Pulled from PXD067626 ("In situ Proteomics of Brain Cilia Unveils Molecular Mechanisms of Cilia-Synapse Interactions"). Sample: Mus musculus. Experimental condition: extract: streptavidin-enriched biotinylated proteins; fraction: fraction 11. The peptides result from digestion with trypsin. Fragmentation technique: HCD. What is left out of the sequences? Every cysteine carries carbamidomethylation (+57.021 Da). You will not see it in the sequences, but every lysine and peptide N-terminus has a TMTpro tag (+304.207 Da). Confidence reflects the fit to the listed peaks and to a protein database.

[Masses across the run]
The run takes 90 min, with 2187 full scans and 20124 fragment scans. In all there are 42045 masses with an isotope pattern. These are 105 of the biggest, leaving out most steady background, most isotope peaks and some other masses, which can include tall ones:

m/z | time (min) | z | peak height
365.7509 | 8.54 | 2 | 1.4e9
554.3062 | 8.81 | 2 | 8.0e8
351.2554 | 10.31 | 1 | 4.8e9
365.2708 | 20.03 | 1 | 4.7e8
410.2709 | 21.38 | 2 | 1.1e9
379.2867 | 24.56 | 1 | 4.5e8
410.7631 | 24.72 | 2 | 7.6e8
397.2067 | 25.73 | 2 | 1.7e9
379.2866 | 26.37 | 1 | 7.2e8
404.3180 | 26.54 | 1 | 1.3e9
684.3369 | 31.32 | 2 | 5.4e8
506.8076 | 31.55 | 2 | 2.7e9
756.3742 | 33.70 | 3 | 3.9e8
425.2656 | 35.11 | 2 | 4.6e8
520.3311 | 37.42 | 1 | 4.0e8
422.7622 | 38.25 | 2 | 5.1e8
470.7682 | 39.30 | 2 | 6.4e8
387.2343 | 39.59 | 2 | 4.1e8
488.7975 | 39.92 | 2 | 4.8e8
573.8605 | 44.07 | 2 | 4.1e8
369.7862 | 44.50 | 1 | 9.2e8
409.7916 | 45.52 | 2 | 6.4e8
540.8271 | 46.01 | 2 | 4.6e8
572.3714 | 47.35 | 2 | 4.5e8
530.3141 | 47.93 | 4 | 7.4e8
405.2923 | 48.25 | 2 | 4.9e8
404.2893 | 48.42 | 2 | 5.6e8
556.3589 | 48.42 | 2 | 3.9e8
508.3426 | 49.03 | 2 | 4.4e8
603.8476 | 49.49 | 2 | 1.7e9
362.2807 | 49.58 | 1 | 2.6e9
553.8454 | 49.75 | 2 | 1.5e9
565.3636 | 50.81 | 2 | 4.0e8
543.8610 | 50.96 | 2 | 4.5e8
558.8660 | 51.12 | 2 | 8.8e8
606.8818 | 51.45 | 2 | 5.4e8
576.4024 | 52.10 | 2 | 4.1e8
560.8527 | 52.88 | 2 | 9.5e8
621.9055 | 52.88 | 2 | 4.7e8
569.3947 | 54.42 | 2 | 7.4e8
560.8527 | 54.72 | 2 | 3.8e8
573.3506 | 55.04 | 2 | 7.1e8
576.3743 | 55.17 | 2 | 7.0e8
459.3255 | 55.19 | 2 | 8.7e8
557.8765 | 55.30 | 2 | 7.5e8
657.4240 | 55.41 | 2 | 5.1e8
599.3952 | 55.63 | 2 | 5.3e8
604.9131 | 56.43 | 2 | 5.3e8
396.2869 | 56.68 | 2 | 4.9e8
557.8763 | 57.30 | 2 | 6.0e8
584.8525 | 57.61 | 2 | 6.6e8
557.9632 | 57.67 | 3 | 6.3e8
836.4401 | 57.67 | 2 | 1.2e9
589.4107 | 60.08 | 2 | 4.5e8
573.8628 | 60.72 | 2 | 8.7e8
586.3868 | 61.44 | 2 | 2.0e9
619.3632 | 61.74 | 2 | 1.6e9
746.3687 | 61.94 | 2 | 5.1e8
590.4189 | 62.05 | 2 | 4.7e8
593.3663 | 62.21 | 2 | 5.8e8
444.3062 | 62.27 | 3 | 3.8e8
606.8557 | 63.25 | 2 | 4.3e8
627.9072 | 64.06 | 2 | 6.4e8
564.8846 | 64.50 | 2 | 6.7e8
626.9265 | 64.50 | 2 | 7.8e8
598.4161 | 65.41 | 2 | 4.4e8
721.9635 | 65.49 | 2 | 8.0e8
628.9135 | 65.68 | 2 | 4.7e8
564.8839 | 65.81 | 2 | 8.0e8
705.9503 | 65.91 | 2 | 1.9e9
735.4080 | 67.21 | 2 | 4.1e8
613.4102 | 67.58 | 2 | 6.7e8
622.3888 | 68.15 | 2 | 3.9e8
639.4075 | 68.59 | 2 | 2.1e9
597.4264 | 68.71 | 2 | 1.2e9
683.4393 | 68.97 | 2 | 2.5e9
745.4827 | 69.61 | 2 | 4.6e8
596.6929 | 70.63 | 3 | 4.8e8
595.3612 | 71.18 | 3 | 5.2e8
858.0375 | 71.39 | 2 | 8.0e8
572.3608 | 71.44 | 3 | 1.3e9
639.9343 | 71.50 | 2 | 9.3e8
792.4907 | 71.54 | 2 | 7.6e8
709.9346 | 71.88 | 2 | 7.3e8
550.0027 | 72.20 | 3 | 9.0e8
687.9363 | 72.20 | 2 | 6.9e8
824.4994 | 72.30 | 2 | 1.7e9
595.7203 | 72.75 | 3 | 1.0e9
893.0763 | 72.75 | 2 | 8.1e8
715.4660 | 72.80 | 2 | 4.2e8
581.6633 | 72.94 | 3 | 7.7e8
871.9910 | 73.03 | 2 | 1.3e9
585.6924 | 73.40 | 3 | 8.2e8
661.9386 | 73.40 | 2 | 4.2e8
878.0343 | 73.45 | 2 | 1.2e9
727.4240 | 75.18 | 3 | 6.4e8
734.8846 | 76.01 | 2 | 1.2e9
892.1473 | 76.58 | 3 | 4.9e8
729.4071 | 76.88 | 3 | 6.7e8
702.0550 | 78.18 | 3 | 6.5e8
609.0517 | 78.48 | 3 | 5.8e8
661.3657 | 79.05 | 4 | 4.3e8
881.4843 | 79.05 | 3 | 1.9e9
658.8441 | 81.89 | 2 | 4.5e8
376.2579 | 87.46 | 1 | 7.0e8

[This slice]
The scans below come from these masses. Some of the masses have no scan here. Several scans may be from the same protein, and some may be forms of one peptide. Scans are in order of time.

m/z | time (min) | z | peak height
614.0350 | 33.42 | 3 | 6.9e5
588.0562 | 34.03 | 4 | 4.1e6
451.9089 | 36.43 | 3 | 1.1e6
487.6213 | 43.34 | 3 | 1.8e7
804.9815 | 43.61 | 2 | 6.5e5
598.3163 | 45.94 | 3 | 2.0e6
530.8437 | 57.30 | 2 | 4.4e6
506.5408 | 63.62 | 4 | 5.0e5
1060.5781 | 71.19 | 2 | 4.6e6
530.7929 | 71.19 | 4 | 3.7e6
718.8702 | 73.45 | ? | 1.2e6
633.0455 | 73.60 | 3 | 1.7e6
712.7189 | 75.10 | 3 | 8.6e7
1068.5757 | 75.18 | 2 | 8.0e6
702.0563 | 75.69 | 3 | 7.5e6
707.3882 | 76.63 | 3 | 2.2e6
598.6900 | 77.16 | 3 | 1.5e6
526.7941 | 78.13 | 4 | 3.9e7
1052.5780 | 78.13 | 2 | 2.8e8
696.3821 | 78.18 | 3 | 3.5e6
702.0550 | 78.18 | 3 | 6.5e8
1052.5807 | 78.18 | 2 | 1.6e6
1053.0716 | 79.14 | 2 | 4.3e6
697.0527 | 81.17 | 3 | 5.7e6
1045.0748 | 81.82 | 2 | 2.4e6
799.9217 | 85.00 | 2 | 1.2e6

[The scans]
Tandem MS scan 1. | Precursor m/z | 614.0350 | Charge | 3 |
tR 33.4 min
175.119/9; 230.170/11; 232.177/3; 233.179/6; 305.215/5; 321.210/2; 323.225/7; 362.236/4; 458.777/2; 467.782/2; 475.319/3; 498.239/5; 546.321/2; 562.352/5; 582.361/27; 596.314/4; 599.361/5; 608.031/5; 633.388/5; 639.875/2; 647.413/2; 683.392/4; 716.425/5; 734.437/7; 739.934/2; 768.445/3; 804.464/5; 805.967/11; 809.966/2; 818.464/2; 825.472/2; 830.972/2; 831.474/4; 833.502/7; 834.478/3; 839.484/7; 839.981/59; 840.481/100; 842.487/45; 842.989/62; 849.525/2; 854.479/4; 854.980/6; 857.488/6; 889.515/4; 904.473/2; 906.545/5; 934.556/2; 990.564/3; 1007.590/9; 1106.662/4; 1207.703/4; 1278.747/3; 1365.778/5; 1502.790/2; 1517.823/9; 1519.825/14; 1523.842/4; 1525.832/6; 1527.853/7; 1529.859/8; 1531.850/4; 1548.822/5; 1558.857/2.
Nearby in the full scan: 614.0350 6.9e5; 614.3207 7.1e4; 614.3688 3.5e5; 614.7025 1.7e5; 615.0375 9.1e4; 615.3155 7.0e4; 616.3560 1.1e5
Interpreted peaks:
m/z 175.119: y1
m/z 305.215: intact tag
m/z 362.236: b1
m/z 475.319: b2
m/z 562.352: b3
m/z 608.031: p-H2O+++
m/z 633.388: b4
m/z 639.875: y10++
m/z 647.413: y3-NH3
m/z 683.392: y11++
m/z 716.425: b5-H2O
m/z 734.437: b5
m/z 739.934: y12++
m/z 833.502: b6
m/z 849.525: y5
m/z 889.515: y6-NH3
m/z 906.545: y6
m/z 934.556: b7
m/z 990.564: y7-NH3
m/z 1007.590: y7
m/z 1106.662: y8
m/z 1207.703: y9
m/z 1278.747: y10
m/z 1365.778: y11
Match: GLSATVTGGQKGR, 99%
Source protein: Myelin proteolipid protein (Plp1, P60202)

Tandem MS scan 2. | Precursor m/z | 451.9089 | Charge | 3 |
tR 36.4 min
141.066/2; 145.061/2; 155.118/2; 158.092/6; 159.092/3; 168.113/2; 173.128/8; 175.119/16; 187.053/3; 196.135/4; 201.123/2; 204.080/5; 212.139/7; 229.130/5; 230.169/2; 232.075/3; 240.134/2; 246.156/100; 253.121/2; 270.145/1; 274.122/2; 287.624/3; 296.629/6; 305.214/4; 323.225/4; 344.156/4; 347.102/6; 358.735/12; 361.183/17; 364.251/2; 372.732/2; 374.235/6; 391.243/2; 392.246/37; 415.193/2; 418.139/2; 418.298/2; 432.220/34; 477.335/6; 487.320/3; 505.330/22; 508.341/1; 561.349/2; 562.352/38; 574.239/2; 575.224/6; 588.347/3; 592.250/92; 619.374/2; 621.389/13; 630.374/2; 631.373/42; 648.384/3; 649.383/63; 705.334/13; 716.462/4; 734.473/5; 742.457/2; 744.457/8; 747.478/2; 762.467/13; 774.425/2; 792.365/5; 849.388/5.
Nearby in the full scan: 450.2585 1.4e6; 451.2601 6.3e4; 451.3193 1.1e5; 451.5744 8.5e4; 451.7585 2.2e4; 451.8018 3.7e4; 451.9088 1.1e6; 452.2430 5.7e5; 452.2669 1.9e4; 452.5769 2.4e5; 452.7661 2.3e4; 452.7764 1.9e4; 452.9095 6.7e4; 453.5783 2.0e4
Interpreted peaks:
m/z 145.061: int GS
m/z 158.092: y1-NH3
m/z 173.128: int SL-CO
m/z 175.119: y1
m/z 201.123: int SL
m/z 204.080: int CA-CO
m/z 229.130: y2-NH3
m/z 232.075: int CA
m/z 246.156: y2
m/z 274.122: int LC
m/z 287.624: y5-H2O++
m/z 296.629: y5++
m/z 305.214: intact tag
m/z 344.156: y3-NH3
m/z 347.102: int CAD
m/z 361.183: y3
m/z 364.251: a1
m/z 392.246: b1
m/z 415.193: y4-NH3
m/z 418.139: int CADA
m/z 432.220: y4
m/z 477.335: a2
m/z 487.320: b2-H2O
m/z 505.330: b2
m/z 562.352: b3
m/z 574.239: y5-H2O
m/z 575.224: y5-NH3
m/z 592.250: y5
m/z 621.389: a4
m/z 631.373: b4-H2O
m/z 649.383: b4
m/z 705.334: y6
m/z 734.473: a5
m/z 744.457: b5-H2O
m/z 762.467: b5
m/z 792.365: y7
m/z 849.388: y8
Match: SIGSLCADAR, 99%
Source protein: Myelin proteolipid protein (Plp1, P60202)

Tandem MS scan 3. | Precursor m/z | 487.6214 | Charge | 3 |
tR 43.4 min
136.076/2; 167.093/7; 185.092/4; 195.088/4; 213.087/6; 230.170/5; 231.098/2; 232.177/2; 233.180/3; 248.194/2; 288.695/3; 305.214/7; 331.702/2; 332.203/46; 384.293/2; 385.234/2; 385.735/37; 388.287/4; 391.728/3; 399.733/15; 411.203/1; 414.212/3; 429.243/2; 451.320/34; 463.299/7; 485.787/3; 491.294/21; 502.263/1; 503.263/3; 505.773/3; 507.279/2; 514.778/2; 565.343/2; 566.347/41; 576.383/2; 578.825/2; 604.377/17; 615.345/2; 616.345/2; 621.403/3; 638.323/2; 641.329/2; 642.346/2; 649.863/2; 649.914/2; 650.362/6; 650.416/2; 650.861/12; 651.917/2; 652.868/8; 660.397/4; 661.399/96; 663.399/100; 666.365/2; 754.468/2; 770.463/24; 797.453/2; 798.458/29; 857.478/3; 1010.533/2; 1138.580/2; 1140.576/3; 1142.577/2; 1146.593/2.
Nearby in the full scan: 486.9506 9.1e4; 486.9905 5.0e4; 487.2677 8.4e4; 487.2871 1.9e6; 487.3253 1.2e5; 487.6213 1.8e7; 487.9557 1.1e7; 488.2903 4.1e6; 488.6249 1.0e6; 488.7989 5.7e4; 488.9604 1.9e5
Interpreted peaks:
m/z 167.093: int GH-CO
m/z 185.092: int PD-CO
m/z 195.088: int GH
m/z 213.087: int PD
m/z 305.214: intact tag
m/z 332.203: y3++
m/z 391.728: y4-H2O++
m/z 399.733: b4++
m/z 429.243: y5++
m/z 451.320: y1
m/z 463.299: a1
m/z 485.787: y6++
m/z 491.294: b1
m/z 505.773: b6++
m/z 566.347: y2
m/z 576.383: a2
m/z 604.377: b2
m/z 661.399: b3
m/z 663.399: y3
m/z 770.463: a4
m/z 798.458: b4
m/z 857.478: y5
m/z 1010.533: b6
Match: WLGHPDK, 99%
Source protein: Myelin proteolipid protein (Plp1, P60202)

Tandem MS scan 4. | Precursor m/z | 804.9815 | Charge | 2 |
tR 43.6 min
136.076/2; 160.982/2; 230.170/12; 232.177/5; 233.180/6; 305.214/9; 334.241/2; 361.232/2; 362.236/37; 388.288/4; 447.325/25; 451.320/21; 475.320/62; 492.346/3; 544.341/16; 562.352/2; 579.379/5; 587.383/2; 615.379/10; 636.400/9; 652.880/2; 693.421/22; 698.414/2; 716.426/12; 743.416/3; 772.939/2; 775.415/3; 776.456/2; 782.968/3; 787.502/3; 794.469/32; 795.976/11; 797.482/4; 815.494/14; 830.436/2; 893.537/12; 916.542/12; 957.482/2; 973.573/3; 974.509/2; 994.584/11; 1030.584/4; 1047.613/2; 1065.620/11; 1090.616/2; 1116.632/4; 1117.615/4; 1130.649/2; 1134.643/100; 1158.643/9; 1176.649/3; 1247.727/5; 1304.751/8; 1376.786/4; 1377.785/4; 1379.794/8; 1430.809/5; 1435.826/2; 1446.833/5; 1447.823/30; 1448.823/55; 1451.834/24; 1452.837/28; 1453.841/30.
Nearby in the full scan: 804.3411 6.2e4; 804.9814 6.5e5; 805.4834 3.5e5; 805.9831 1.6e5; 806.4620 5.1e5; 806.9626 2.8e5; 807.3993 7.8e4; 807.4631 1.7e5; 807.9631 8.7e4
Compared with scan 1, the neutral mass is about 231.13 Da lighter. Shared peaks include scan 1's b1 and b2. Moved by the same mass: that scan's y11 to 1134.643 (y9 here).
Interpreted peaks:
m/z 305.214: intact tag
m/z 334.241: a1
m/z 362.236: b1
m/z 447.325: a2
m/z 451.320: y1
m/z 475.320: b2
m/z 544.341: b3
m/z 562.352: y2-NH3
m/z 579.379: y2
m/z 587.383: a4
m/z 615.379: b4
m/z 636.400: y3
m/z 693.421: y4
m/z 698.414: b5-H2O
m/z 716.426: b5
m/z 776.456: y5-H2O
m/z 787.502: a6
m/z 794.469: y5
m/z 795.976: p-H2O++
m/z 797.482: b6-H2O
m/z 815.494: b6
m/z 893.537: y6
m/z 916.542: b7
m/z 994.584: y7
m/z 1030.584: b9
m/z 1047.613: y8-H2O
m/z 1065.620: y8
m/z 1116.632: y9-H2O
m/z 1117.615: y9-NH3
m/z 1130.649: a10
m/z 1134.643: y9
m/z 1158.643: b10
m/z 1247.727: y10
Match: GLS[-18.0106]ATVTGGQK, 90%
Source protein: Myelin proteolipid protein (Plp1, P60202)

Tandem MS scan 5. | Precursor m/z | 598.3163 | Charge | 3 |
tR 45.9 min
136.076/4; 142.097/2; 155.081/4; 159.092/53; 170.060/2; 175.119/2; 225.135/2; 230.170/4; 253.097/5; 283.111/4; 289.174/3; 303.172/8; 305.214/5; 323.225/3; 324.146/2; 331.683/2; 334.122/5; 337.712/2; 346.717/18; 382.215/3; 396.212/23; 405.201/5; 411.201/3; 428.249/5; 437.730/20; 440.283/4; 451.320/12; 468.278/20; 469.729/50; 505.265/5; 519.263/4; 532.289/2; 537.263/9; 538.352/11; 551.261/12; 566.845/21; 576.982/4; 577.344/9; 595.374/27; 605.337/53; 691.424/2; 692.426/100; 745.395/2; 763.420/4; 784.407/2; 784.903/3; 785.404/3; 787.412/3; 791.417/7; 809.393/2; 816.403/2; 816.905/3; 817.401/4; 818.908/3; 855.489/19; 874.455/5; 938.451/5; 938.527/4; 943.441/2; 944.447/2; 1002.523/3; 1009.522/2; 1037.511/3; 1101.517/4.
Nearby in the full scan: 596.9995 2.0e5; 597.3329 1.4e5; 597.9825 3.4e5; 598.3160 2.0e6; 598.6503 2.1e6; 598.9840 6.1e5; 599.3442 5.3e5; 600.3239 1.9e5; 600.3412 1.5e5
Interpreted peaks:
m/z 136.076: imm. Y
m/z 155.081: int PG
m/z 159.092: imm. W
m/z 303.172: b2++
m/z 305.214: intact tag
m/z 324.146: int HW
m/z 334.122: int WM[+15.9949]
m/z 337.712: y4-H2O++
m/z 346.717: y4++
m/z 396.212: b3++
m/z 428.249: y5++
m/z 440.283: a1
m/z 451.320: y1
m/z 468.278: b1
m/z 469.729: b4++
m/z 538.352: y2
m/z 551.261: b5++
m/z 576.982: p-CH4SO+++
m/z 577.344: a2
m/z 595.374: y3
m/z 605.337: b2
m/z 692.426: y4
m/z 763.420: a3
m/z 791.417: b3
m/z 855.489: y5
m/z 874.455: b4-CH4SO
m/z 938.451: b4
m/z 938.527: y6-CH4SO
m/z 1002.523: y6
m/z 1037.511: b5-CH4SO
m/z 1101.517: b5
Match: YHWM[+15.9949]YPGSK, 99%
Source protein: Neuronal membrane glycoprotein M6-b (Gpm6b, P35803)

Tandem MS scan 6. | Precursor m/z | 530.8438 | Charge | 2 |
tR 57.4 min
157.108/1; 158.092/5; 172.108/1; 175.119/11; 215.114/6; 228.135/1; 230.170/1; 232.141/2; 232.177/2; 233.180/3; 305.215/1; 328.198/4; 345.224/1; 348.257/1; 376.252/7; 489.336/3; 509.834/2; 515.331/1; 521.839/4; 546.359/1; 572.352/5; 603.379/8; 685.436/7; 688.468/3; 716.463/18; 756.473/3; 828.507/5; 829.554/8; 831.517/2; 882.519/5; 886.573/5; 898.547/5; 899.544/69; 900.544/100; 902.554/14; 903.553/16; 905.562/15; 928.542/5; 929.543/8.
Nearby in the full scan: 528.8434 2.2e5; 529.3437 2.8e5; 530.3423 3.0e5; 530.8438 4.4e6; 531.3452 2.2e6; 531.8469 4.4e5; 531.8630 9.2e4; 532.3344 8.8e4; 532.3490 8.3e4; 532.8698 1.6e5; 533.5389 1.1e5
Interpreted peaks:
m/z 157.108: y1-H2O
m/z 158.092: y1-NH3
m/z 175.119: y1
m/z 215.114: y2-NH3
m/z 228.135: int LGG
m/z 232.141: y2
m/z 305.215: intact tag
m/z 328.198: y3-NH3
m/z 345.224: y3
m/z 348.257: a1
m/z 376.252: b1
m/z 489.336: b2
m/z 515.331: y5
m/z 521.839: p-H2O++
m/z 546.359: b3
m/z 572.352: y6
m/z 603.379: b4
m/z 685.436: y7
m/z 688.468: a5
m/z 716.463: b5
m/z 829.554: b6
m/z 886.573: b7
Match: ALGGLLGR, 99%
Source protein: Cytoplasmic dynein 2 heavy chain 1 (Dync2h1, Q45VK7)

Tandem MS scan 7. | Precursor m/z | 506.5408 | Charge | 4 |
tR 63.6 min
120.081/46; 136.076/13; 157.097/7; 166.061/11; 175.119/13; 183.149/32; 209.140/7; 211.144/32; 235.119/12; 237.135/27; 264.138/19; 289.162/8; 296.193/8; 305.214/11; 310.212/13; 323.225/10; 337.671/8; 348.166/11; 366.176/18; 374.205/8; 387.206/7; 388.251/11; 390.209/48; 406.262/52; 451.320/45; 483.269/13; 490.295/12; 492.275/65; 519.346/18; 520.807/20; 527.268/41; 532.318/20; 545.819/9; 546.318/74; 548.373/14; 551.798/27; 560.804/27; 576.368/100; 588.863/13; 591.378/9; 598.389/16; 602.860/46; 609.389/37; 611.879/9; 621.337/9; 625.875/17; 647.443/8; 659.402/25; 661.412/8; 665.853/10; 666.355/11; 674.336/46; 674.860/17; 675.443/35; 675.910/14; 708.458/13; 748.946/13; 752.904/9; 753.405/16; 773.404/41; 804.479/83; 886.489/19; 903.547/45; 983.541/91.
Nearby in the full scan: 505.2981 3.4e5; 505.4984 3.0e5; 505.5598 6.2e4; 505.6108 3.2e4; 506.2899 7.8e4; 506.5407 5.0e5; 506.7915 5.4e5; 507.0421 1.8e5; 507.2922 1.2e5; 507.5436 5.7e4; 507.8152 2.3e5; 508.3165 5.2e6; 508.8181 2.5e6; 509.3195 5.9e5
Interpreted peaks:
m/z 120.081: imm. F
m/z 157.097: int GV
m/z 175.119: y1
m/z 183.149: int PL-CO
m/z 209.140: int VH-CO
m/z 211.144: int PL
m/z 235.119: int HP
m/z 237.135: int VH
m/z 264.138: y4++
m/z 289.162: y2
m/z 305.214: intact tag
m/z 310.212: int PLV
m/z 337.671: y5++
m/z 348.166: int EVH-H2O
m/z 366.176: int EVH
m/z 374.205: y9+++
m/z 387.206: y6++
m/z 390.209: y3
m/z 406.262: b1
m/z 483.269: y12+++
m/z 492.275: y8++
m/z 519.346: b2
m/z 520.807: b7++
m/z 527.268: y4
m/z 548.373: a3
m/z 551.798: y9-H2O++
m/z 560.804: y9++
m/z 576.368: b3
m/z 625.875: b9++
m/z 665.853: y11-H2O++
m/z 666.355: y11-H2O++ 13C
m/z 674.336: y5
m/z 674.860: y11++
m/z 748.946: b11++
m/z 752.904: y13++
m/z 753.405: y13++ 13C
m/z 773.404: y6
m/z 804.479: b5
m/z 886.489: y7
m/z 903.547: b6
m/z 983.541: y8
Match: TLGVEVHPLVFHTNR, 99%
Source protein: GTP-binding nuclear protein Ran (Ran, P62827)

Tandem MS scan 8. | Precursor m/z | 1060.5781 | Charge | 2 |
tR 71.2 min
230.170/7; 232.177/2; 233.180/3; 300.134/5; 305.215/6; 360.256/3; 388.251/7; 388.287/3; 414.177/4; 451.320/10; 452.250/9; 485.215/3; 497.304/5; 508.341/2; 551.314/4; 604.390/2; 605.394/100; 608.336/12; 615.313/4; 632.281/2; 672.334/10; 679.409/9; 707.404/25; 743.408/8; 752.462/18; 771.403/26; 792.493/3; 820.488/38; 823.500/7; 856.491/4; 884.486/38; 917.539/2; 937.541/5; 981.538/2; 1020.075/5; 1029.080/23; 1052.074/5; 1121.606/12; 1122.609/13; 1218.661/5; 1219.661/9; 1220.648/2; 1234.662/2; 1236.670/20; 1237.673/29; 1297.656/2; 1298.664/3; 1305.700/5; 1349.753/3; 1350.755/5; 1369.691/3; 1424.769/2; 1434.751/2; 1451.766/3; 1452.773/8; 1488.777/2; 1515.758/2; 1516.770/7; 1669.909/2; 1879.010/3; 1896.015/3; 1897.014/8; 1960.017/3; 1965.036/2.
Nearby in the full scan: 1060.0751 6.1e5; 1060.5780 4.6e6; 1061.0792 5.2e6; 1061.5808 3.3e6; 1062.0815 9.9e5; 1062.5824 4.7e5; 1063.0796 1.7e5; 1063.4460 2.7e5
Interpreted peaks:
m/z 300.134: int PW[+15.9949]
m/z 305.215: intact tag
m/z 414.177: int PW[+15.9949]N
m/z 451.320: y1
m/z 452.250: b1
m/z 485.215: int PW[+15.9949]NA
m/z 508.341: y2
m/z 551.314: b2-CH4SO
m/z 605.394: y3
m/z 608.336: b3-CH4SO
m/z 615.313: b2
m/z 632.281: int PW[+15.9949]NAF
m/z 672.334: b3
m/z 707.404: b4-CH4SO
m/z 743.408: a4
m/z 752.462: y4
m/z 771.403: b4
m/z 820.488: b5-CH4SO
m/z 823.500: y5
m/z 856.491: a5
m/z 884.486: b5
m/z 917.539: b6-CH4SO
m/z 937.541: y6
m/z 981.538: b6
m/z 1052.074: p-NH3++
m/z 1236.670: y8
m/z 1237.673: y8 13C
m/z 1297.656: b8
m/z 1298.664: b8 13C
m/z 1349.753: y9
m/z 1451.766: b10-CH4SO
m/z 1515.758: b10
Match: M[+15.9949]YGVLPW[+15.9949]NAFPGK, 85%; M[+15.9949]YGVLP[+15.9949]WNAFPGK, 5%
Positional isomers that this scan does not fully resolve.
Source protein: Myelin proteolipid protein (Plp1, P60202)

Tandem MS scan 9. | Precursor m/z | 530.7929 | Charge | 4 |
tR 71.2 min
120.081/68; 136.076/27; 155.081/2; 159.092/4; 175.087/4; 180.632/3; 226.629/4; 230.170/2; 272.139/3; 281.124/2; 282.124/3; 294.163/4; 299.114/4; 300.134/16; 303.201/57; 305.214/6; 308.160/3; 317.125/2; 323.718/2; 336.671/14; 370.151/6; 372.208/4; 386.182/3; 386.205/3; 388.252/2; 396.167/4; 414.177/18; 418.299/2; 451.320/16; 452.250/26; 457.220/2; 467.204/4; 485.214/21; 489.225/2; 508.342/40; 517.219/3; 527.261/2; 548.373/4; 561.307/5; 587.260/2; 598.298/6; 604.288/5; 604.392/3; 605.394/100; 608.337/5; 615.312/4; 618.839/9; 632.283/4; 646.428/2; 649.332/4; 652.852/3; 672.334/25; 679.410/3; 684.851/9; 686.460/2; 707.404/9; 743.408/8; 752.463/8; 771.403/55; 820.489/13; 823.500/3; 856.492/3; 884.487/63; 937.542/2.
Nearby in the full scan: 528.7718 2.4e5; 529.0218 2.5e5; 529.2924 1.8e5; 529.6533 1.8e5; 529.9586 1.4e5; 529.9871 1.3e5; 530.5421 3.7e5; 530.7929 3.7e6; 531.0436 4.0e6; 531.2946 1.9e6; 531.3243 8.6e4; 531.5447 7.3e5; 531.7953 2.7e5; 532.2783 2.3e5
Interpreted peaks:
m/z 120.081: imm. F
m/z 136.076: imm. Y
m/z 155.081: int PG
m/z 159.092: imm. W
m/z 272.139: int P[+15.9949]W-CO
m/z 300.134: int P[+15.9949]W
m/z 303.201: y3++
m/z 305.214: intact tag
m/z 414.177: int P[+15.9949]WN
m/z 451.320: y1
m/z 452.250: b1
m/z 485.214: int P[+15.9949]WNA
m/z 508.342: y2
m/z 527.261: int LP[+15.9949]WN
m/z 605.394: y3
m/z 608.337: b3-CH4SO
m/z 615.312: b2
m/z 618.839: y8++
m/z 632.283: int P[+15.9949]WNAF
m/z 672.334: b3
m/z 707.404: b4-CH4SO
m/z 743.408: a4
m/z 752.463: y4
m/z 771.403: b4
m/z 820.489: b5-CH4SO
m/z 823.500: y5
m/z 856.492: a5
m/z 884.487: b5
m/z 937.542: y6
Match: M[+15.9949]YGVLP[+15.9949]WNAFPGK, 45%; M[+15.9949]YGVLPW[+15.9949]NAFPGK, 30%; anything else, 25%
Positional isomers that this scan does not fully resolve.
Source protein: Myelin proteolipid protein (Plp1, P60202), if the peptide is right

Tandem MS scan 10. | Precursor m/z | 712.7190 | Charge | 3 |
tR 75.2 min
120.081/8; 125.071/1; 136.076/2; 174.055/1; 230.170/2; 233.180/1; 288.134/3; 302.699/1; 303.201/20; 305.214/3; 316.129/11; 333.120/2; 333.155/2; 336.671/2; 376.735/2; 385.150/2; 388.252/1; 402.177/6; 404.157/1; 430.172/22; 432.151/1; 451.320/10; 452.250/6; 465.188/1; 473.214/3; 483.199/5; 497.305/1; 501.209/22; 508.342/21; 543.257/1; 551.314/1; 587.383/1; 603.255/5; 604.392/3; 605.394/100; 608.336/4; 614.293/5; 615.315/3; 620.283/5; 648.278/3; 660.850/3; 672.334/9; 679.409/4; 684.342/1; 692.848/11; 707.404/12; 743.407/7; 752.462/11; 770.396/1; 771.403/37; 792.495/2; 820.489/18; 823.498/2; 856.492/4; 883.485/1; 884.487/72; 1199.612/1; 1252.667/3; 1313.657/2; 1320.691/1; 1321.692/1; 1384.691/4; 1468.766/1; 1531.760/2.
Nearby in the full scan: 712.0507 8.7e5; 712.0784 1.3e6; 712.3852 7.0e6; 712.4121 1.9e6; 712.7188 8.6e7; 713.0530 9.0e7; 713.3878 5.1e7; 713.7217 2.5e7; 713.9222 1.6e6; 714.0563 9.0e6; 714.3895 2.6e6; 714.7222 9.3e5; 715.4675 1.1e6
Compared with scan 8, the neutral mass is about 15.99 Da heavier. The peaks in common include scan 8's b3, b4, b5, y1, y2, y3, y4 and y5. Moved by the same mass: scan 8's b8 to 1313.657, b10 to 1531.760, y8 to 1252.667.
Interpreted peaks:
m/z 120.081: imm. F
m/z 136.076: imm. Y
m/z 288.134: int PW[+31.9898]-CO
m/z 303.201: y3++
m/z 305.214: intact tag
m/z 316.129: int PW[+31.9898]
m/z 333.120: int W[+31.9898]N
m/z 333.155: int NAF
m/z 376.735: y4++
m/z 404.157: int W[+31.9898]NA
m/z 430.172: int PW[+31.9898]N
m/z 451.320: y1
m/z 452.250: b1
m/z 501.209: int PW[+31.9898]NA
m/z 508.342: y2
m/z 543.257: int LPW[+31.9898]N
m/z 551.314: b2-CH4SO
m/z 587.383: y3-H2O
m/z 605.394: y3
m/z 608.336: b3-CH4SO
m/z 615.315: b2
m/z 648.278: int PW[+31.9898]NAF
m/z 672.334: b3
m/z 707.404: b4-CH4SO
m/z 743.407: a4
m/z 752.462: y4
m/z 771.403: b4
m/z 820.489: b5-CH4SO
m/z 823.498: y5
m/z 856.492: a5
m/z 884.487: b5
m/z 1199.612: b7
m/z 1252.667: y8
m/z 1313.657: b8
m/z 1320.691: b9-CH4SO
m/z 1321.692: b9-CH4SO 13C
m/z 1384.691: b9
m/z 1531.760: b10
Match: M[+15.9949]YGVLPW[+31.9898]NAFPGK, 90%
Source protein: Myelin proteolipid protein (Plp1, P60202)

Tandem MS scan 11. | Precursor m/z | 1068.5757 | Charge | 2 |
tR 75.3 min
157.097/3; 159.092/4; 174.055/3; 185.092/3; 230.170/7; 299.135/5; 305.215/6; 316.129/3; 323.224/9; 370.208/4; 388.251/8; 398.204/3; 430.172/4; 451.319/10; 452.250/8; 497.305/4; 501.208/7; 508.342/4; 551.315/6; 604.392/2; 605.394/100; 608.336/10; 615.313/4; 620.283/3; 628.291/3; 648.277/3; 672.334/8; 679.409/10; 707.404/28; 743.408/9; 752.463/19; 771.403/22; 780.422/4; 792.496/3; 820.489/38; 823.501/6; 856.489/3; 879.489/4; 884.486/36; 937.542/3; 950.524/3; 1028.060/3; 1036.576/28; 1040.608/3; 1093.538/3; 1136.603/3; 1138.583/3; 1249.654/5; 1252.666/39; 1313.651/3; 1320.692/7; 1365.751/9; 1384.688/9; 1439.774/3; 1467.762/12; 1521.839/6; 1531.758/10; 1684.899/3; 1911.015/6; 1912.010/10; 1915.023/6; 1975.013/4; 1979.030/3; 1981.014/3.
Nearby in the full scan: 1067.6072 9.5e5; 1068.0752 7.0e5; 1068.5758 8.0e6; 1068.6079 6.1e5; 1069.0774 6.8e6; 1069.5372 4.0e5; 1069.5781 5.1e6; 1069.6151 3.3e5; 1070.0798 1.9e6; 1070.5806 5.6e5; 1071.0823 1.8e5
The same neutral mass as scan 10, in a different charge state and at about the same time. Shared peaks include that scan's b9, b10, y1, y2, y3, y4, y5 and y8.
Interpreted peaks:
m/z 157.097: int GV
m/z 159.092: imm. W
m/z 305.215: intact tag
m/z 316.129: int PW[+31.9898]
m/z 430.172: int PW[+31.9898]N
m/z 451.319: y1
m/z 452.250: b1
m/z 501.208: int PW[+31.9898]NA
m/z 508.342: y2
m/z 551.315: b2-CH4SO
m/z 605.394: y3
m/z 608.336: b3-CH4SO
m/z 615.313: b2
m/z 648.277: int PW[+31.9898]NAF
m/z 672.334: b3
m/z 707.404: b4-CH4SO
m/z 743.408: a4
m/z 752.463: y4
m/z 771.403: b4
m/z 820.489: b5-CH4SO
m/z 823.501: y5
m/z 856.489: a5
m/z 884.486: b5
m/z 937.542: y6
m/z 1036.576: p-CH4SO++
m/z 1138.583: y7-NH3
m/z 1249.654: b8-CH4SO
m/z 1252.666: y8
m/z 1313.651: b8
m/z 1320.692: b9-CH4SO
m/z 1365.751: y9
m/z 1384.688: b9
m/z 1467.762: b10-CH4SO
m/z 1521.839: y11
m/z 1531.758: b10
m/z 1684.899: y12
Match: M[+15.9949]YGVLPW[+31.9898]NAFPGK, 90%
Source protein: Myelin proteolipid protein (Plp1, P60202)

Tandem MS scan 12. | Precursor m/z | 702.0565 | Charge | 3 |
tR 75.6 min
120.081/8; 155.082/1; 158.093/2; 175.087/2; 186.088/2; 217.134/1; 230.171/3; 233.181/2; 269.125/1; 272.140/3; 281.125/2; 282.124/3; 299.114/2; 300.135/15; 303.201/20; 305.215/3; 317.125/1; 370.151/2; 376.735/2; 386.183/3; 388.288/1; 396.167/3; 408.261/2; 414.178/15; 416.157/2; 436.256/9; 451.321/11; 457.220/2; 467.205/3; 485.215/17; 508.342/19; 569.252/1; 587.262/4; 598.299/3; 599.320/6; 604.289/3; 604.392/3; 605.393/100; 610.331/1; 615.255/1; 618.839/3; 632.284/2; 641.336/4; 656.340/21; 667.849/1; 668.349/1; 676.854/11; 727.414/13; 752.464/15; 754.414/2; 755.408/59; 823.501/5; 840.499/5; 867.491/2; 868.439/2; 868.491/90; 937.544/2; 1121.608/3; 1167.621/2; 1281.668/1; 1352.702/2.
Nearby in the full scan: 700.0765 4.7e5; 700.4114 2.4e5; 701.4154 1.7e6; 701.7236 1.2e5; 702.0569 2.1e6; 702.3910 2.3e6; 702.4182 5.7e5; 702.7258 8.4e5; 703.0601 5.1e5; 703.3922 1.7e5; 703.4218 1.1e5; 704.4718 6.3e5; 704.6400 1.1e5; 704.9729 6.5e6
Interpreted peaks:
m/z 120.081: imm. F
m/z 155.082: int PG
m/z 158.093: int NA-CO
m/z 186.088: int NA
m/z 272.140: int PW[+15.9949]-CO
m/z 300.135: int PW[+15.9949]
m/z 303.201: y3++
m/z 305.215: intact tag
m/z 317.125: int W[+15.9949]N
m/z 376.735: y4++
m/z 408.261: a1
m/z 414.178: int PW[+15.9949]N
m/z 436.256: b1
m/z 451.321: y1
m/z 485.215: int PW[+15.9949]NA
m/z 508.342: y2
m/z 599.320: b2
m/z 605.393: y3
m/z 610.331: y8-NH3++
m/z 618.839: y8++
m/z 632.284: int PW[+15.9949]NAF
m/z 656.340: b3
m/z 727.414: a4
m/z 752.464: y4
m/z 755.408: b4
m/z 823.501: y5
m/z 840.499: a5
m/z 868.491: b5
m/z 937.544: y6
m/z 1167.621: b7
m/z 1281.668: b8
m/z 1352.702: b9
Match: MYGVLPW[+15.9949]NAFPGK, 40%; MYGVLP[+15.9949]WNAFPGK, 30%; anything else, 30%
Positional isomers that this scan does not fully resolve.
Source protein: Myelin proteolipid protein (Plp1, P60202), if the peptide is right

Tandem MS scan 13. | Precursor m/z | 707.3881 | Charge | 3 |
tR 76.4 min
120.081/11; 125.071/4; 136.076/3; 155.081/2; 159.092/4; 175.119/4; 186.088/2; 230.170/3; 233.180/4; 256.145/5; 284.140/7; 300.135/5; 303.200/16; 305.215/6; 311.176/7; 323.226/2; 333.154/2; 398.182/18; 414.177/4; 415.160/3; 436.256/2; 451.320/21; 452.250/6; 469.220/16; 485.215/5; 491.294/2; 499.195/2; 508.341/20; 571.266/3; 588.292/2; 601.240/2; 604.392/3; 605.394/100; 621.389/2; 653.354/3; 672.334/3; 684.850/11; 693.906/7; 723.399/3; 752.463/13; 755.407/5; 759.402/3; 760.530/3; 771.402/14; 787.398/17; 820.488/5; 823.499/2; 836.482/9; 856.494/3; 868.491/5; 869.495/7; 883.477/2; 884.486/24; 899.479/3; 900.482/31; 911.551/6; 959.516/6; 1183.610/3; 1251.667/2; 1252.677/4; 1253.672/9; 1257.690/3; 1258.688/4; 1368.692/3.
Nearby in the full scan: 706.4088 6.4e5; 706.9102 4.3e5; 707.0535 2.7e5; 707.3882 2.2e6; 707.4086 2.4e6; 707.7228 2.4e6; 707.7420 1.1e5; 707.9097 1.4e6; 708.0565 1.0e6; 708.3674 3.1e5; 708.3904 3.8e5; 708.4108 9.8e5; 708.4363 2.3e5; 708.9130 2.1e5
Relative to scan 10, the neutral mass is about 15.99 Da lighter. Recurring here: scan 10's y1, y2, y3, y3++, y4 and y5. Moved by the same mass: scan 10's b1 to 436.256, b4 to 755.407, b5 to 868.491, b7 to 1183.610, b9 to 1368.692.
Interpreted peaks:
m/z 120.081: imm. F
m/z 136.076: imm. Y
m/z 155.081: int PG
m/z 159.092: imm. W
m/z 186.088: int NA
m/z 303.200: y3++
m/z 305.215: intact tag
m/z 333.154: int NAF
m/z 436.256: b1
m/z 451.320: y1
m/z 508.341: y2
m/z 605.394: y3
m/z 752.463: y4
m/z 755.407: b4
m/z 823.499: y5
m/z 868.491: b5
m/z 1183.610: b7
m/z 1368.692: b9
Match: MYGVLPW[+31.9898]NAFPGK, 70%; M[+31.9898]YGVLPWNAFPGK, 10%; anything else, 20%
Positional isomers that this scan does not fully resolve.
Source protein: Myelin proteolipid protein (Plp1, P60202)

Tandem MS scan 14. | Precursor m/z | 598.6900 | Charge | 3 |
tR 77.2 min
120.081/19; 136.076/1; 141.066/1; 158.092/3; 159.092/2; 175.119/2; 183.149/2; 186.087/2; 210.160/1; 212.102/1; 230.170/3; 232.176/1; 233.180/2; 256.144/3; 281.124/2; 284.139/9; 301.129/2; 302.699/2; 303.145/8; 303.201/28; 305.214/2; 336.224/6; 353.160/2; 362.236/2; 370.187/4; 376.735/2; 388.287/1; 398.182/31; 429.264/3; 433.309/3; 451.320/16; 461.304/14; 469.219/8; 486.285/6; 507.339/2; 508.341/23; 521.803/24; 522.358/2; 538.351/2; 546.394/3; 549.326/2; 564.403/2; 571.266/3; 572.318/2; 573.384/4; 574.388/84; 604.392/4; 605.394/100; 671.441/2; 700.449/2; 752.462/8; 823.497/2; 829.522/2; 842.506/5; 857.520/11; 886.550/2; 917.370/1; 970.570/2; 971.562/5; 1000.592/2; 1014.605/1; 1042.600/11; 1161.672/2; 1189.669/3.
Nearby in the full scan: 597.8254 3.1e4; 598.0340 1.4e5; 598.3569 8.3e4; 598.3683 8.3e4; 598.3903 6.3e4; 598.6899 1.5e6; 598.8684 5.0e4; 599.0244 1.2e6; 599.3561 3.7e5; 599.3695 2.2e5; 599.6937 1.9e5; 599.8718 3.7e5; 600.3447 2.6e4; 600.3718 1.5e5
Relative to scan 8, this peptide measures about 326.09 Da lighter. Recurring here: that scan's y1, y2, y3, y4 and y5. Shifted by that mass: that scan's b8 to 971.562 (b6 here), b10 to 1189.669 (b8 here).
Interpreted peaks:
m/z 120.081: imm. F
m/z 158.092: int NA-CO
m/z 159.092: imm. W
m/z 186.087: int NA
m/z 256.144: int PW-CO
m/z 284.139: int PW
m/z 301.129: int WN
m/z 303.201: y3++
m/z 305.214: intact tag
m/z 362.236: b1
m/z 376.735: y4++
m/z 398.182: int PWN
m/z 433.309: a2
m/z 451.320: y1
m/z 461.304: b2
m/z 469.219: int PWNA
m/z 508.341: y2
m/z 546.394: a3
m/z 574.388: b3
m/z 605.394: y3
m/z 671.441: b4
m/z 752.462: y4
m/z 823.497: y5
m/z 829.522: a5
m/z 857.520: b5
m/z 971.562: b6
m/z 1014.605: a7
m/z 1042.600: b7
m/z 1161.672: a8
m/z 1189.669: b8
Match: GVLPWNAFPGK, 99%
Source protein: Myelin proteolipid protein (Plp1, P60202)

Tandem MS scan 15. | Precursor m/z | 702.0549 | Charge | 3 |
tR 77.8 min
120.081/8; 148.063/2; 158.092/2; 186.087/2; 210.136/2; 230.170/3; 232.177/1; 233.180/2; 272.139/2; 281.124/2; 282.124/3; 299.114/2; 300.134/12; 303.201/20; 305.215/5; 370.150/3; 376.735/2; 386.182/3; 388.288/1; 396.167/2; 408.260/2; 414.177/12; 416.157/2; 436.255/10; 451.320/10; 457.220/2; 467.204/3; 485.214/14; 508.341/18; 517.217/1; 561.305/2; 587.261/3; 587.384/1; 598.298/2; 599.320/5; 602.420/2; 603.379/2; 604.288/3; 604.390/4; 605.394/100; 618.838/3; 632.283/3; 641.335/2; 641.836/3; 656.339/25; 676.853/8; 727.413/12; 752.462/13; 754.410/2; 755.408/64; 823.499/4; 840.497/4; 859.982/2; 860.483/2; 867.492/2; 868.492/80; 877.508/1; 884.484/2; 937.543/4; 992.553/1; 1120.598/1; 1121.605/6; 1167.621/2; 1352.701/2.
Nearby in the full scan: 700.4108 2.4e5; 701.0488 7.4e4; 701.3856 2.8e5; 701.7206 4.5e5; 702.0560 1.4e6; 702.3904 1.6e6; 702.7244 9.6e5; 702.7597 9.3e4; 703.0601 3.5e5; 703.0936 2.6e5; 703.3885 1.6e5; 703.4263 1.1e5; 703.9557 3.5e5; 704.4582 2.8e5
Interpreted peaks:
m/z 120.081: imm. F
m/z 158.092: int NA-CO
m/z 186.087: int NA
m/z 272.139: int PW[+15.9949]-CO
m/z 300.134: int PW[+15.9949]
m/z 303.201: y3++
m/z 305.215: intact tag
m/z 376.735: y4++
m/z 408.260: a1
m/z 414.177: int PW[+15.9949]N
m/z 436.255: b1
m/z 451.320: y1
m/z 485.214: int PW[+15.9949]NA
m/z 508.341: y2
m/z 587.384: y3-H2O
m/z 599.320: b2
m/z 605.394: y3
m/z 618.838: y8++
m/z 632.283: int PW[+15.9949]NAF
m/z 656.339: b3
m/z 727.413: a4
m/z 752.462: y4
m/z 755.408: b4
m/z 823.499: y5
m/z 840.497: a5
m/z 868.492: b5
m/z 937.543: y6
m/z 1167.621: b7
m/z 1352.701: b9
Match: MYGVLPW[+15.9949]NAFPGK, 40%; MYGVLP[+15.9949]WNAFPGK, 35%; anything else, 25%
Positional isomers that this scan does not fully resolve.
Source protein: Myelin proteolipid protein (Plp1, P60202), if the peptide is right

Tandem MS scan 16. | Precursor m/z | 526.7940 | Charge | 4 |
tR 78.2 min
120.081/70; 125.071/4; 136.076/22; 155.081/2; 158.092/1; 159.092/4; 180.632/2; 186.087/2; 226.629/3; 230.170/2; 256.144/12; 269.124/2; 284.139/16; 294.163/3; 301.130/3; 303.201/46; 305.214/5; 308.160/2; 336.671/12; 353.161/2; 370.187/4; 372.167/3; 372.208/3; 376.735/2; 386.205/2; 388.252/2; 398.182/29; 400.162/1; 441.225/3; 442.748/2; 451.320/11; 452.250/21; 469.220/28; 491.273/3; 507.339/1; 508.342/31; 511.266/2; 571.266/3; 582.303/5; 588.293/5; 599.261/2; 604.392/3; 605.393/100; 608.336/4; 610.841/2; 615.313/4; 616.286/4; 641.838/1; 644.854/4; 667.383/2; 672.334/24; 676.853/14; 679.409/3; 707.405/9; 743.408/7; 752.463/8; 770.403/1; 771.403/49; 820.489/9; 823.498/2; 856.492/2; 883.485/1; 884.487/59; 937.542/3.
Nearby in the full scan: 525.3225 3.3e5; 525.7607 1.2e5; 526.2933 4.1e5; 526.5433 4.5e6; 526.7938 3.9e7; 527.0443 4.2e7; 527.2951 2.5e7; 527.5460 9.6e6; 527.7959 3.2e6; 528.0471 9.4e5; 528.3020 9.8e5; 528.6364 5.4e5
Compared with scan 8, the neutral mass is about 15.99 Da lighter. The peaks in common include scan 8's b4, b5, y1, y2, y3, y4, y5 and y6.
Interpreted peaks:
m/z 120.081: imm. F
m/z 136.076: imm. Y
m/z 155.081: int PG
m/z 158.092: int NA-CO
m/z 159.092: imm. W
m/z 186.087: int NA
m/z 256.144: int PW-CO
m/z 284.139: int PW
m/z 301.130: int WN
m/z 303.201: y3++
m/z 305.214: intact tag
m/z 372.167: int WNA
m/z 376.735: y4++
m/z 398.182: int PWN
m/z 451.320: y1
m/z 452.250: b1
m/z 469.220: int PWNA
m/z 508.342: y2
m/z 511.266: int LPWN
m/z 605.393: y3
m/z 608.336: b3-CH4SO
m/z 610.841: y8++
m/z 615.313: b2
m/z 616.286: int PWNAF
m/z 667.383: y9++
m/z 672.334: b3
m/z 707.405: b4-CH4SO
m/z 743.408: a4
m/z 752.463: y4
m/z 771.403: b4
m/z 820.489: b5-CH4SO
m/z 823.498: y5
m/z 856.492: a5
m/z 884.487: b5
m/z 937.542: y6
Match: M[+15.9949]YGVLPWNAFPGK, 99%
Source protein: Myelin proteolipid protein (Plp1, P60202)

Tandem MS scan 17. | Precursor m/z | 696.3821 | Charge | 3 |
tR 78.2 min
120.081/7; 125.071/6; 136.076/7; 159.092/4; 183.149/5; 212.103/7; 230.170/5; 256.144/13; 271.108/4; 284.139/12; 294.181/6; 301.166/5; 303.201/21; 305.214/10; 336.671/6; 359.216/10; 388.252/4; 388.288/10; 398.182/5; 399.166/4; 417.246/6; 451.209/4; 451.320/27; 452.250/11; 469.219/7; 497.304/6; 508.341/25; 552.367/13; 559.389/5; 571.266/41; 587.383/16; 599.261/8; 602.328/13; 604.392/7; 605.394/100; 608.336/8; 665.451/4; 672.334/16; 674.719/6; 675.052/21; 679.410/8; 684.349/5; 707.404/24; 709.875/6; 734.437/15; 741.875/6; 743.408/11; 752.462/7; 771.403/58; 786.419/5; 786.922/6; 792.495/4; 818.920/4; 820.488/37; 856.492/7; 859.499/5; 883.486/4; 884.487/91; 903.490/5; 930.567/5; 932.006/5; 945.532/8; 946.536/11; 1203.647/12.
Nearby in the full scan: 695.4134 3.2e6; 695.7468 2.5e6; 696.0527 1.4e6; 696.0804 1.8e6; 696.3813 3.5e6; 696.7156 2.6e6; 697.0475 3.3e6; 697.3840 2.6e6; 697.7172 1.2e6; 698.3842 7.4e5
Against scan 16, the neutral mass is about 17.02 Da lighter. Recurring here: that scan's b3, b4, b5, y1, y2, y3, y3++ and y4. Shifted by that mass, divided by the ion's charge: scan 16's y8++ to 602.328.
Interpreted peaks:
m/z 120.081: imm. F
m/z 136.076: imm. Y
m/z 159.092: imm. W
m/z 256.144: int PW-CO
m/z 284.139: int PW
m/z 303.201: y3++
m/z 305.214: intact tag
m/z 451.320: y1
m/z 452.250: b1
m/z 508.341: y2
m/z 587.383: y3-H2O
m/z 599.261: int PWN[-17.0265]AF
m/z 602.328: y8++
m/z 605.394: y3
m/z 608.336: b3-CH4SO
m/z 672.334: b3
m/z 675.052: p-CH4SO+++
m/z 707.404: b4-CH4SO
m/z 743.408: a4
m/z 752.462: y4
m/z 771.403: b4
m/z 820.488: b5-CH4SO
m/z 856.492: a5
m/z 884.487: b5
m/z 903.490: y6-NH3
m/z 1203.647: y8
Match: M[+15.9949]YGVLPWN[-17.0265]AFPGK, 75%; anything else, 25%
Source protein: Myelin proteolipid protein (Plp1, P60202), if the peptide is right

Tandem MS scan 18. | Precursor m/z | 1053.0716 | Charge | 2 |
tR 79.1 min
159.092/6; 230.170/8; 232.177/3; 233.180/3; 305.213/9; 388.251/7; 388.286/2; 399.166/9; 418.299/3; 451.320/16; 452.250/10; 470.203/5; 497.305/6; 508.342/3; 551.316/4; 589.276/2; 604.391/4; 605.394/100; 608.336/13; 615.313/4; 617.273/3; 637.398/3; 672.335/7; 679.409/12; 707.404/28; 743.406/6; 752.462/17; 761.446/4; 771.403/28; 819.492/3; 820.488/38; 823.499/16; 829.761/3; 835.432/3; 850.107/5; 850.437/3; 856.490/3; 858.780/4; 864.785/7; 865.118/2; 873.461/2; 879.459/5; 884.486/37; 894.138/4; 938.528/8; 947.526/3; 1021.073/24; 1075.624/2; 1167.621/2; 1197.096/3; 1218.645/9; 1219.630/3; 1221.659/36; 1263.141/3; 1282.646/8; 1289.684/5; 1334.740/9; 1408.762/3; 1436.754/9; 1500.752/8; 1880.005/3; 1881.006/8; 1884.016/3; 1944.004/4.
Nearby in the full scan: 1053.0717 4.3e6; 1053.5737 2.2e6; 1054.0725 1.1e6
Compared with scan 16, this peptide measures about 0.98 Da heavier. The peaks in common include that scan's b3, b4, b5, y1, y2, y3, y4 and y5. Shifted by that mass: that scan's y6 to 938.528.
Interpreted peaks:
m/z 159.092: imm. W
m/z 305.213: intact tag
m/z 399.166: int PWN[+0.9840]
m/z 451.320: y1
m/z 452.250: b1
m/z 470.203: int PWN[+0.9840]A
m/z 508.342: y2
m/z 551.316: b2-CH4SO
m/z 605.394: y3
m/z 608.336: b3-CH4SO
m/z 615.313: b2
m/z 617.273: int PWN[+0.9840]AF
m/z 672.335: b3
m/z 707.404: b4-CH4SO
m/z 743.406: a4
m/z 752.462: y4
m/z 771.403: b4
m/z 820.488: b5-CH4SO
m/z 823.499: y5
m/z 856.490: a5
m/z 884.486: b5
m/z 938.528: y6
m/z 1021.073: p-CH4SO++
m/z 1167.621: b7
m/z 1218.645: b8-CH4SO
m/z 1221.659: y8
m/z 1282.646: b8
m/z 1289.684: b9-CH4SO
m/z 1334.740: y9
m/z 1436.754: b10-CH4SO
m/z 1500.752: b10
Match: M[+15.9949]YGVLPWN[+0.9840]AFPGK, 99%
Source protein: Myelin proteolipid protein (Plp1, P60202)

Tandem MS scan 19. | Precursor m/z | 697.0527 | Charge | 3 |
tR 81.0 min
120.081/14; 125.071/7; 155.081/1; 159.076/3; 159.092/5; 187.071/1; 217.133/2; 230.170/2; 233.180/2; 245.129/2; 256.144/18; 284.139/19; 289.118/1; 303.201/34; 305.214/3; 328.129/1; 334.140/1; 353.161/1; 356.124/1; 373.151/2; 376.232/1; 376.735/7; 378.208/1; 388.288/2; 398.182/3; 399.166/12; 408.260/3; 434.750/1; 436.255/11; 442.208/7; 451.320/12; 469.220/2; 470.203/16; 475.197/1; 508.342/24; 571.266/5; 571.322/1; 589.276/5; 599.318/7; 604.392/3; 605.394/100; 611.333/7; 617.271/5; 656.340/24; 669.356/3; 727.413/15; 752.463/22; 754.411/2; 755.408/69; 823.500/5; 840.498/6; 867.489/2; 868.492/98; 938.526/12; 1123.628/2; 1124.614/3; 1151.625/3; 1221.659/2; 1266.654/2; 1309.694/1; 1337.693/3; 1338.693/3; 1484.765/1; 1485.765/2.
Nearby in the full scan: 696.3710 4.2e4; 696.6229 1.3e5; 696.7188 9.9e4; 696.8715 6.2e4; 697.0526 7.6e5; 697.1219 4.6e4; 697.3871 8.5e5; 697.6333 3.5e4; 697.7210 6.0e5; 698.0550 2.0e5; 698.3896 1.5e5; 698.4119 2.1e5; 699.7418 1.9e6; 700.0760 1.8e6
Compared with scan 18, the neutral mass is about 15.99 Da lighter. The peaks in common include that scan's y1, y2, y3, y4, y5, y6 and y8. Shifted by that mass: scan 18's b1 to 436.255, b2 to 599.318, b3 to 656.340, b4 to 755.408, b5 to 868.492.
Interpreted peaks:
m/z 120.081: imm. F
m/z 155.081: int PG
m/z 159.076: int N[+0.9840]A-CO
m/z 159.092: imm. W
m/z 187.071: int N[+0.9840]A
m/z 217.133: int FP-CO
m/z 245.129: int FP
m/z 256.144: int PW-CO
m/z 284.139: int PW
m/z 303.201: y3++
m/z 305.214: intact tag
m/z 334.140: int N[+0.9840]AF
m/z 373.151: int WN[+0.9840]A
m/z 376.735: y4++
m/z 399.166: int PWN[+0.9840]
m/z 408.260: a1
m/z 436.255: b1
m/z 451.320: y1
m/z 470.203: int PWN[+0.9840]A
m/z 508.342: y2
m/z 571.322: a2
m/z 599.318: b2
m/z 605.394: y3
m/z 611.333: y8++
m/z 617.271: int PWN[+0.9840]AF
m/z 656.340: b3
m/z 727.413: a4
m/z 752.463: y4
m/z 755.408: b4
m/z 823.500: y5
m/z 840.498: a5
m/z 868.492: b5
m/z 938.526: y6
m/z 1123.628: a7
m/z 1124.614: y7
m/z 1151.625: b7
m/z 1221.659: y8
m/z 1266.654: b8
m/z 1309.694: a9
m/z 1337.693: b9
m/z 1338.693: b9 13C
m/z 1484.765: b10
m/z 1485.765: b10 13C
Match: MYGVLPWN[+0.9840]AFPGK, 99%
Source protein: Myelin proteolipid protein (Plp1, P60202)

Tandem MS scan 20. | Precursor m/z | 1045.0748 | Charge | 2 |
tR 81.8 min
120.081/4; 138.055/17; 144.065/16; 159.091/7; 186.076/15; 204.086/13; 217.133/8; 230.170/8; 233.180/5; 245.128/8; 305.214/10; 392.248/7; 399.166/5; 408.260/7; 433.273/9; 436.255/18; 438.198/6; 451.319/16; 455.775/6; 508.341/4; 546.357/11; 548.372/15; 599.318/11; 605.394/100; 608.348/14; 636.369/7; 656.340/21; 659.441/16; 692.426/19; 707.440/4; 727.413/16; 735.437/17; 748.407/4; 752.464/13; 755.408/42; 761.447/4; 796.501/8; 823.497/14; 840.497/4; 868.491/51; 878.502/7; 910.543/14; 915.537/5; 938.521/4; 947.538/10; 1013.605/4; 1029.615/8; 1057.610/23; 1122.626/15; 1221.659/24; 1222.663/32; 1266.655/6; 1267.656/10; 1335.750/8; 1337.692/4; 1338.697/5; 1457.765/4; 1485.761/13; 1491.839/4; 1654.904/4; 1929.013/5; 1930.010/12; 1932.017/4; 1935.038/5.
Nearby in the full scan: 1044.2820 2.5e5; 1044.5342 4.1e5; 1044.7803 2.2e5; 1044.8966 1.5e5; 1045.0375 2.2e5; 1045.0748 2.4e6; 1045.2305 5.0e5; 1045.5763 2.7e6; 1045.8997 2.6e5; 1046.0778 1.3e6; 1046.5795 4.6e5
The same neutral mass as scan 19, in a different charge state. The peaks in common include that scan's b9, y1, y2, y3, y4, y5, y6 and y8.
Interpreted peaks:
m/z 120.081: imm. F
m/z 159.091: imm. W
m/z 217.133: int FP-CO
m/z 245.128: int FP
m/z 305.214: intact tag
m/z 399.166: int PWN[+0.9840]
m/z 408.260: a1
m/z 436.255: b1
m/z 451.319: y1
m/z 508.341: y2
m/z 599.318: b2
m/z 605.394: y3
m/z 656.340: b3
m/z 727.413: a4
m/z 735.437: y4-NH3
m/z 752.464: y4
m/z 755.408: b4
m/z 823.497: y5
m/z 840.497: a5
m/z 868.491: b5
m/z 938.521: y6
m/z 947.538: b6-H2O
m/z 1221.659: y8
m/z 1222.663: y8 13C
m/z 1266.655: b8
m/z 1337.692: b9
m/z 1338.697: b9 13C
Match: MYGVLPWN[+0.9840]AFPGK, 99%
Source protein: Myelin proteolipid protein (Plp1, P60202)

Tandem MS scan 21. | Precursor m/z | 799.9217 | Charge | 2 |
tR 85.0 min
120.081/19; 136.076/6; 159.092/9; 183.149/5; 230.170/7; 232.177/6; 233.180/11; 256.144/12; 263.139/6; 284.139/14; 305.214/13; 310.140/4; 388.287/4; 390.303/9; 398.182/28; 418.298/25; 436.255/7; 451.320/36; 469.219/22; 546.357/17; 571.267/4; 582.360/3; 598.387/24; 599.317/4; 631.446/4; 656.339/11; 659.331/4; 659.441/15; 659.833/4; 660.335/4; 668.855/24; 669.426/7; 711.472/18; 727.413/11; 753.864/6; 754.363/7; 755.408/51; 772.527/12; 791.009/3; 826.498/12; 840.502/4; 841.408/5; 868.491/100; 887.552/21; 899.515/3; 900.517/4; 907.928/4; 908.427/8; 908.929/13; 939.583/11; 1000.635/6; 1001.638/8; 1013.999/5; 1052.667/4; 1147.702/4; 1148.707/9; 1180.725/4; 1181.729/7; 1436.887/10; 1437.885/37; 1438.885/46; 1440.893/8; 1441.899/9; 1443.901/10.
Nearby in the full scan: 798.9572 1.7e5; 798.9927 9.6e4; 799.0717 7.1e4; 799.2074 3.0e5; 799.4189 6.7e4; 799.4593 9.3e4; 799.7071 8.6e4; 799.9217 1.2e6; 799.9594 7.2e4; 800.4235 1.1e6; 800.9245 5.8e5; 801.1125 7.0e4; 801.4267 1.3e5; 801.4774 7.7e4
Relative to scan 20, the neutral mass is about 490.31 Da lighter. Recurring here: that scan's b1, b2, b3, b4 and b5.
Interpreted peaks:
m/z 120.081: imm. F
m/z 136.076: imm. Y
m/z 159.092: imm. W
m/z 263.139: y2
m/z 305.214: intact tag
m/z 398.182: int PWN
m/z 436.255: b1
m/z 469.219: int PWNA
m/z 599.317: b2
m/z 656.339: b3
m/z 727.413: a4
m/z 755.408: b4
m/z 840.502: a5
m/z 868.491: b5
Match: MYGVLPWNAFP, 99%
Source protein: Myelin proteolipid protein (Plp1, P60202)

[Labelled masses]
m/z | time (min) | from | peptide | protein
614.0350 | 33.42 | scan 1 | GLSATVTGGQKGR | Plp1
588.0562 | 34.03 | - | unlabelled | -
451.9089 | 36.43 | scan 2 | SIGSLCADAR | Plp1
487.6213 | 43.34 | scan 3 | WLGHPDK | Plp1
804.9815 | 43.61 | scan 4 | GLS[-18.0106]ATVTGGQK | Plp1
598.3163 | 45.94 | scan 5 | YHWM[+15.9949]YPGSK | Gpm6b
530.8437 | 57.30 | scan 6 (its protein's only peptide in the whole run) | ALGGLLGR | Dync2h1 (rests on one peptide)
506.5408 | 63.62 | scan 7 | TLGVEVHPLVFHTNR | Ran
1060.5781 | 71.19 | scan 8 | M[+15.9949]YGVLPW[+15.9949]NAFPGK (site uncertain) | Plp1
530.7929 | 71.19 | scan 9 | M[+15.9949]YGVLP[+15.9949]WNAFPGK (only a guess) | Plp1, if the peptide is right
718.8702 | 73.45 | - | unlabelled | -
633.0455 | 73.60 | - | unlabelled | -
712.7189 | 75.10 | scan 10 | M[+15.9949]YGVLPW[+31.9898]NAFPGK | Plp1
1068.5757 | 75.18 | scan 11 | M[+15.9949]YGVLPW[+31.9898]NAFPGK | Plp1
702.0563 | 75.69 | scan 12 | MYGVLPW[+15.9949]NAFPGK (only a guess) | Plp1, if the peptide is right
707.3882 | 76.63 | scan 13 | MYGVLPW[+31.9898]NAFPGK (site uncertain) | Plp1
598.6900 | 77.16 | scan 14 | GVLPWNAFPGK | Plp1
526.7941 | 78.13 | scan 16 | M[+15.9949]YGVLPWNAFPGK | Plp1
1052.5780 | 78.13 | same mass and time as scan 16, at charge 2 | M[+15.9949]YGVLPWNAFPGK | Plp1
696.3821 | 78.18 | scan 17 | M[+15.9949]YGVLPWN[-17.0265]AFPGK (uncertain) | Plp1, if the peptide is right
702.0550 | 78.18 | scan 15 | MYGVLPW[+15.9949]NAFPGK (only a guess) | Plp1, if the peptide is right
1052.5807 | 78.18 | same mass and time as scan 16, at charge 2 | M[+15.9949]YGVLPWNAFPGK | Plp1
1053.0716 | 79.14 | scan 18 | M[+15.9949]YGVLPWN[+0.9840]AFPGK | Plp1
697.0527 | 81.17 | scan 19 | MYGVLPWN[+0.9840]AFPGK | Plp1
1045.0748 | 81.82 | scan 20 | MYGVLPWN[+0.9840]AFPGK | Plp1
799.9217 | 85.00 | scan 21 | MYGVLPWNAFP | Plp1

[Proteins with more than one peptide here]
- Scans 1, 2, 3, 4, 8, 10, 11, 13, 14, 16, 18, 19, 20 and 21: 7 peptides of Myelin proteolipid protein (Plp1, P60202). These scans cover residues 112-124, 145-151 and 196-218 of its 277 residues. Scans 9, 12, 15 and 17 may belong here too.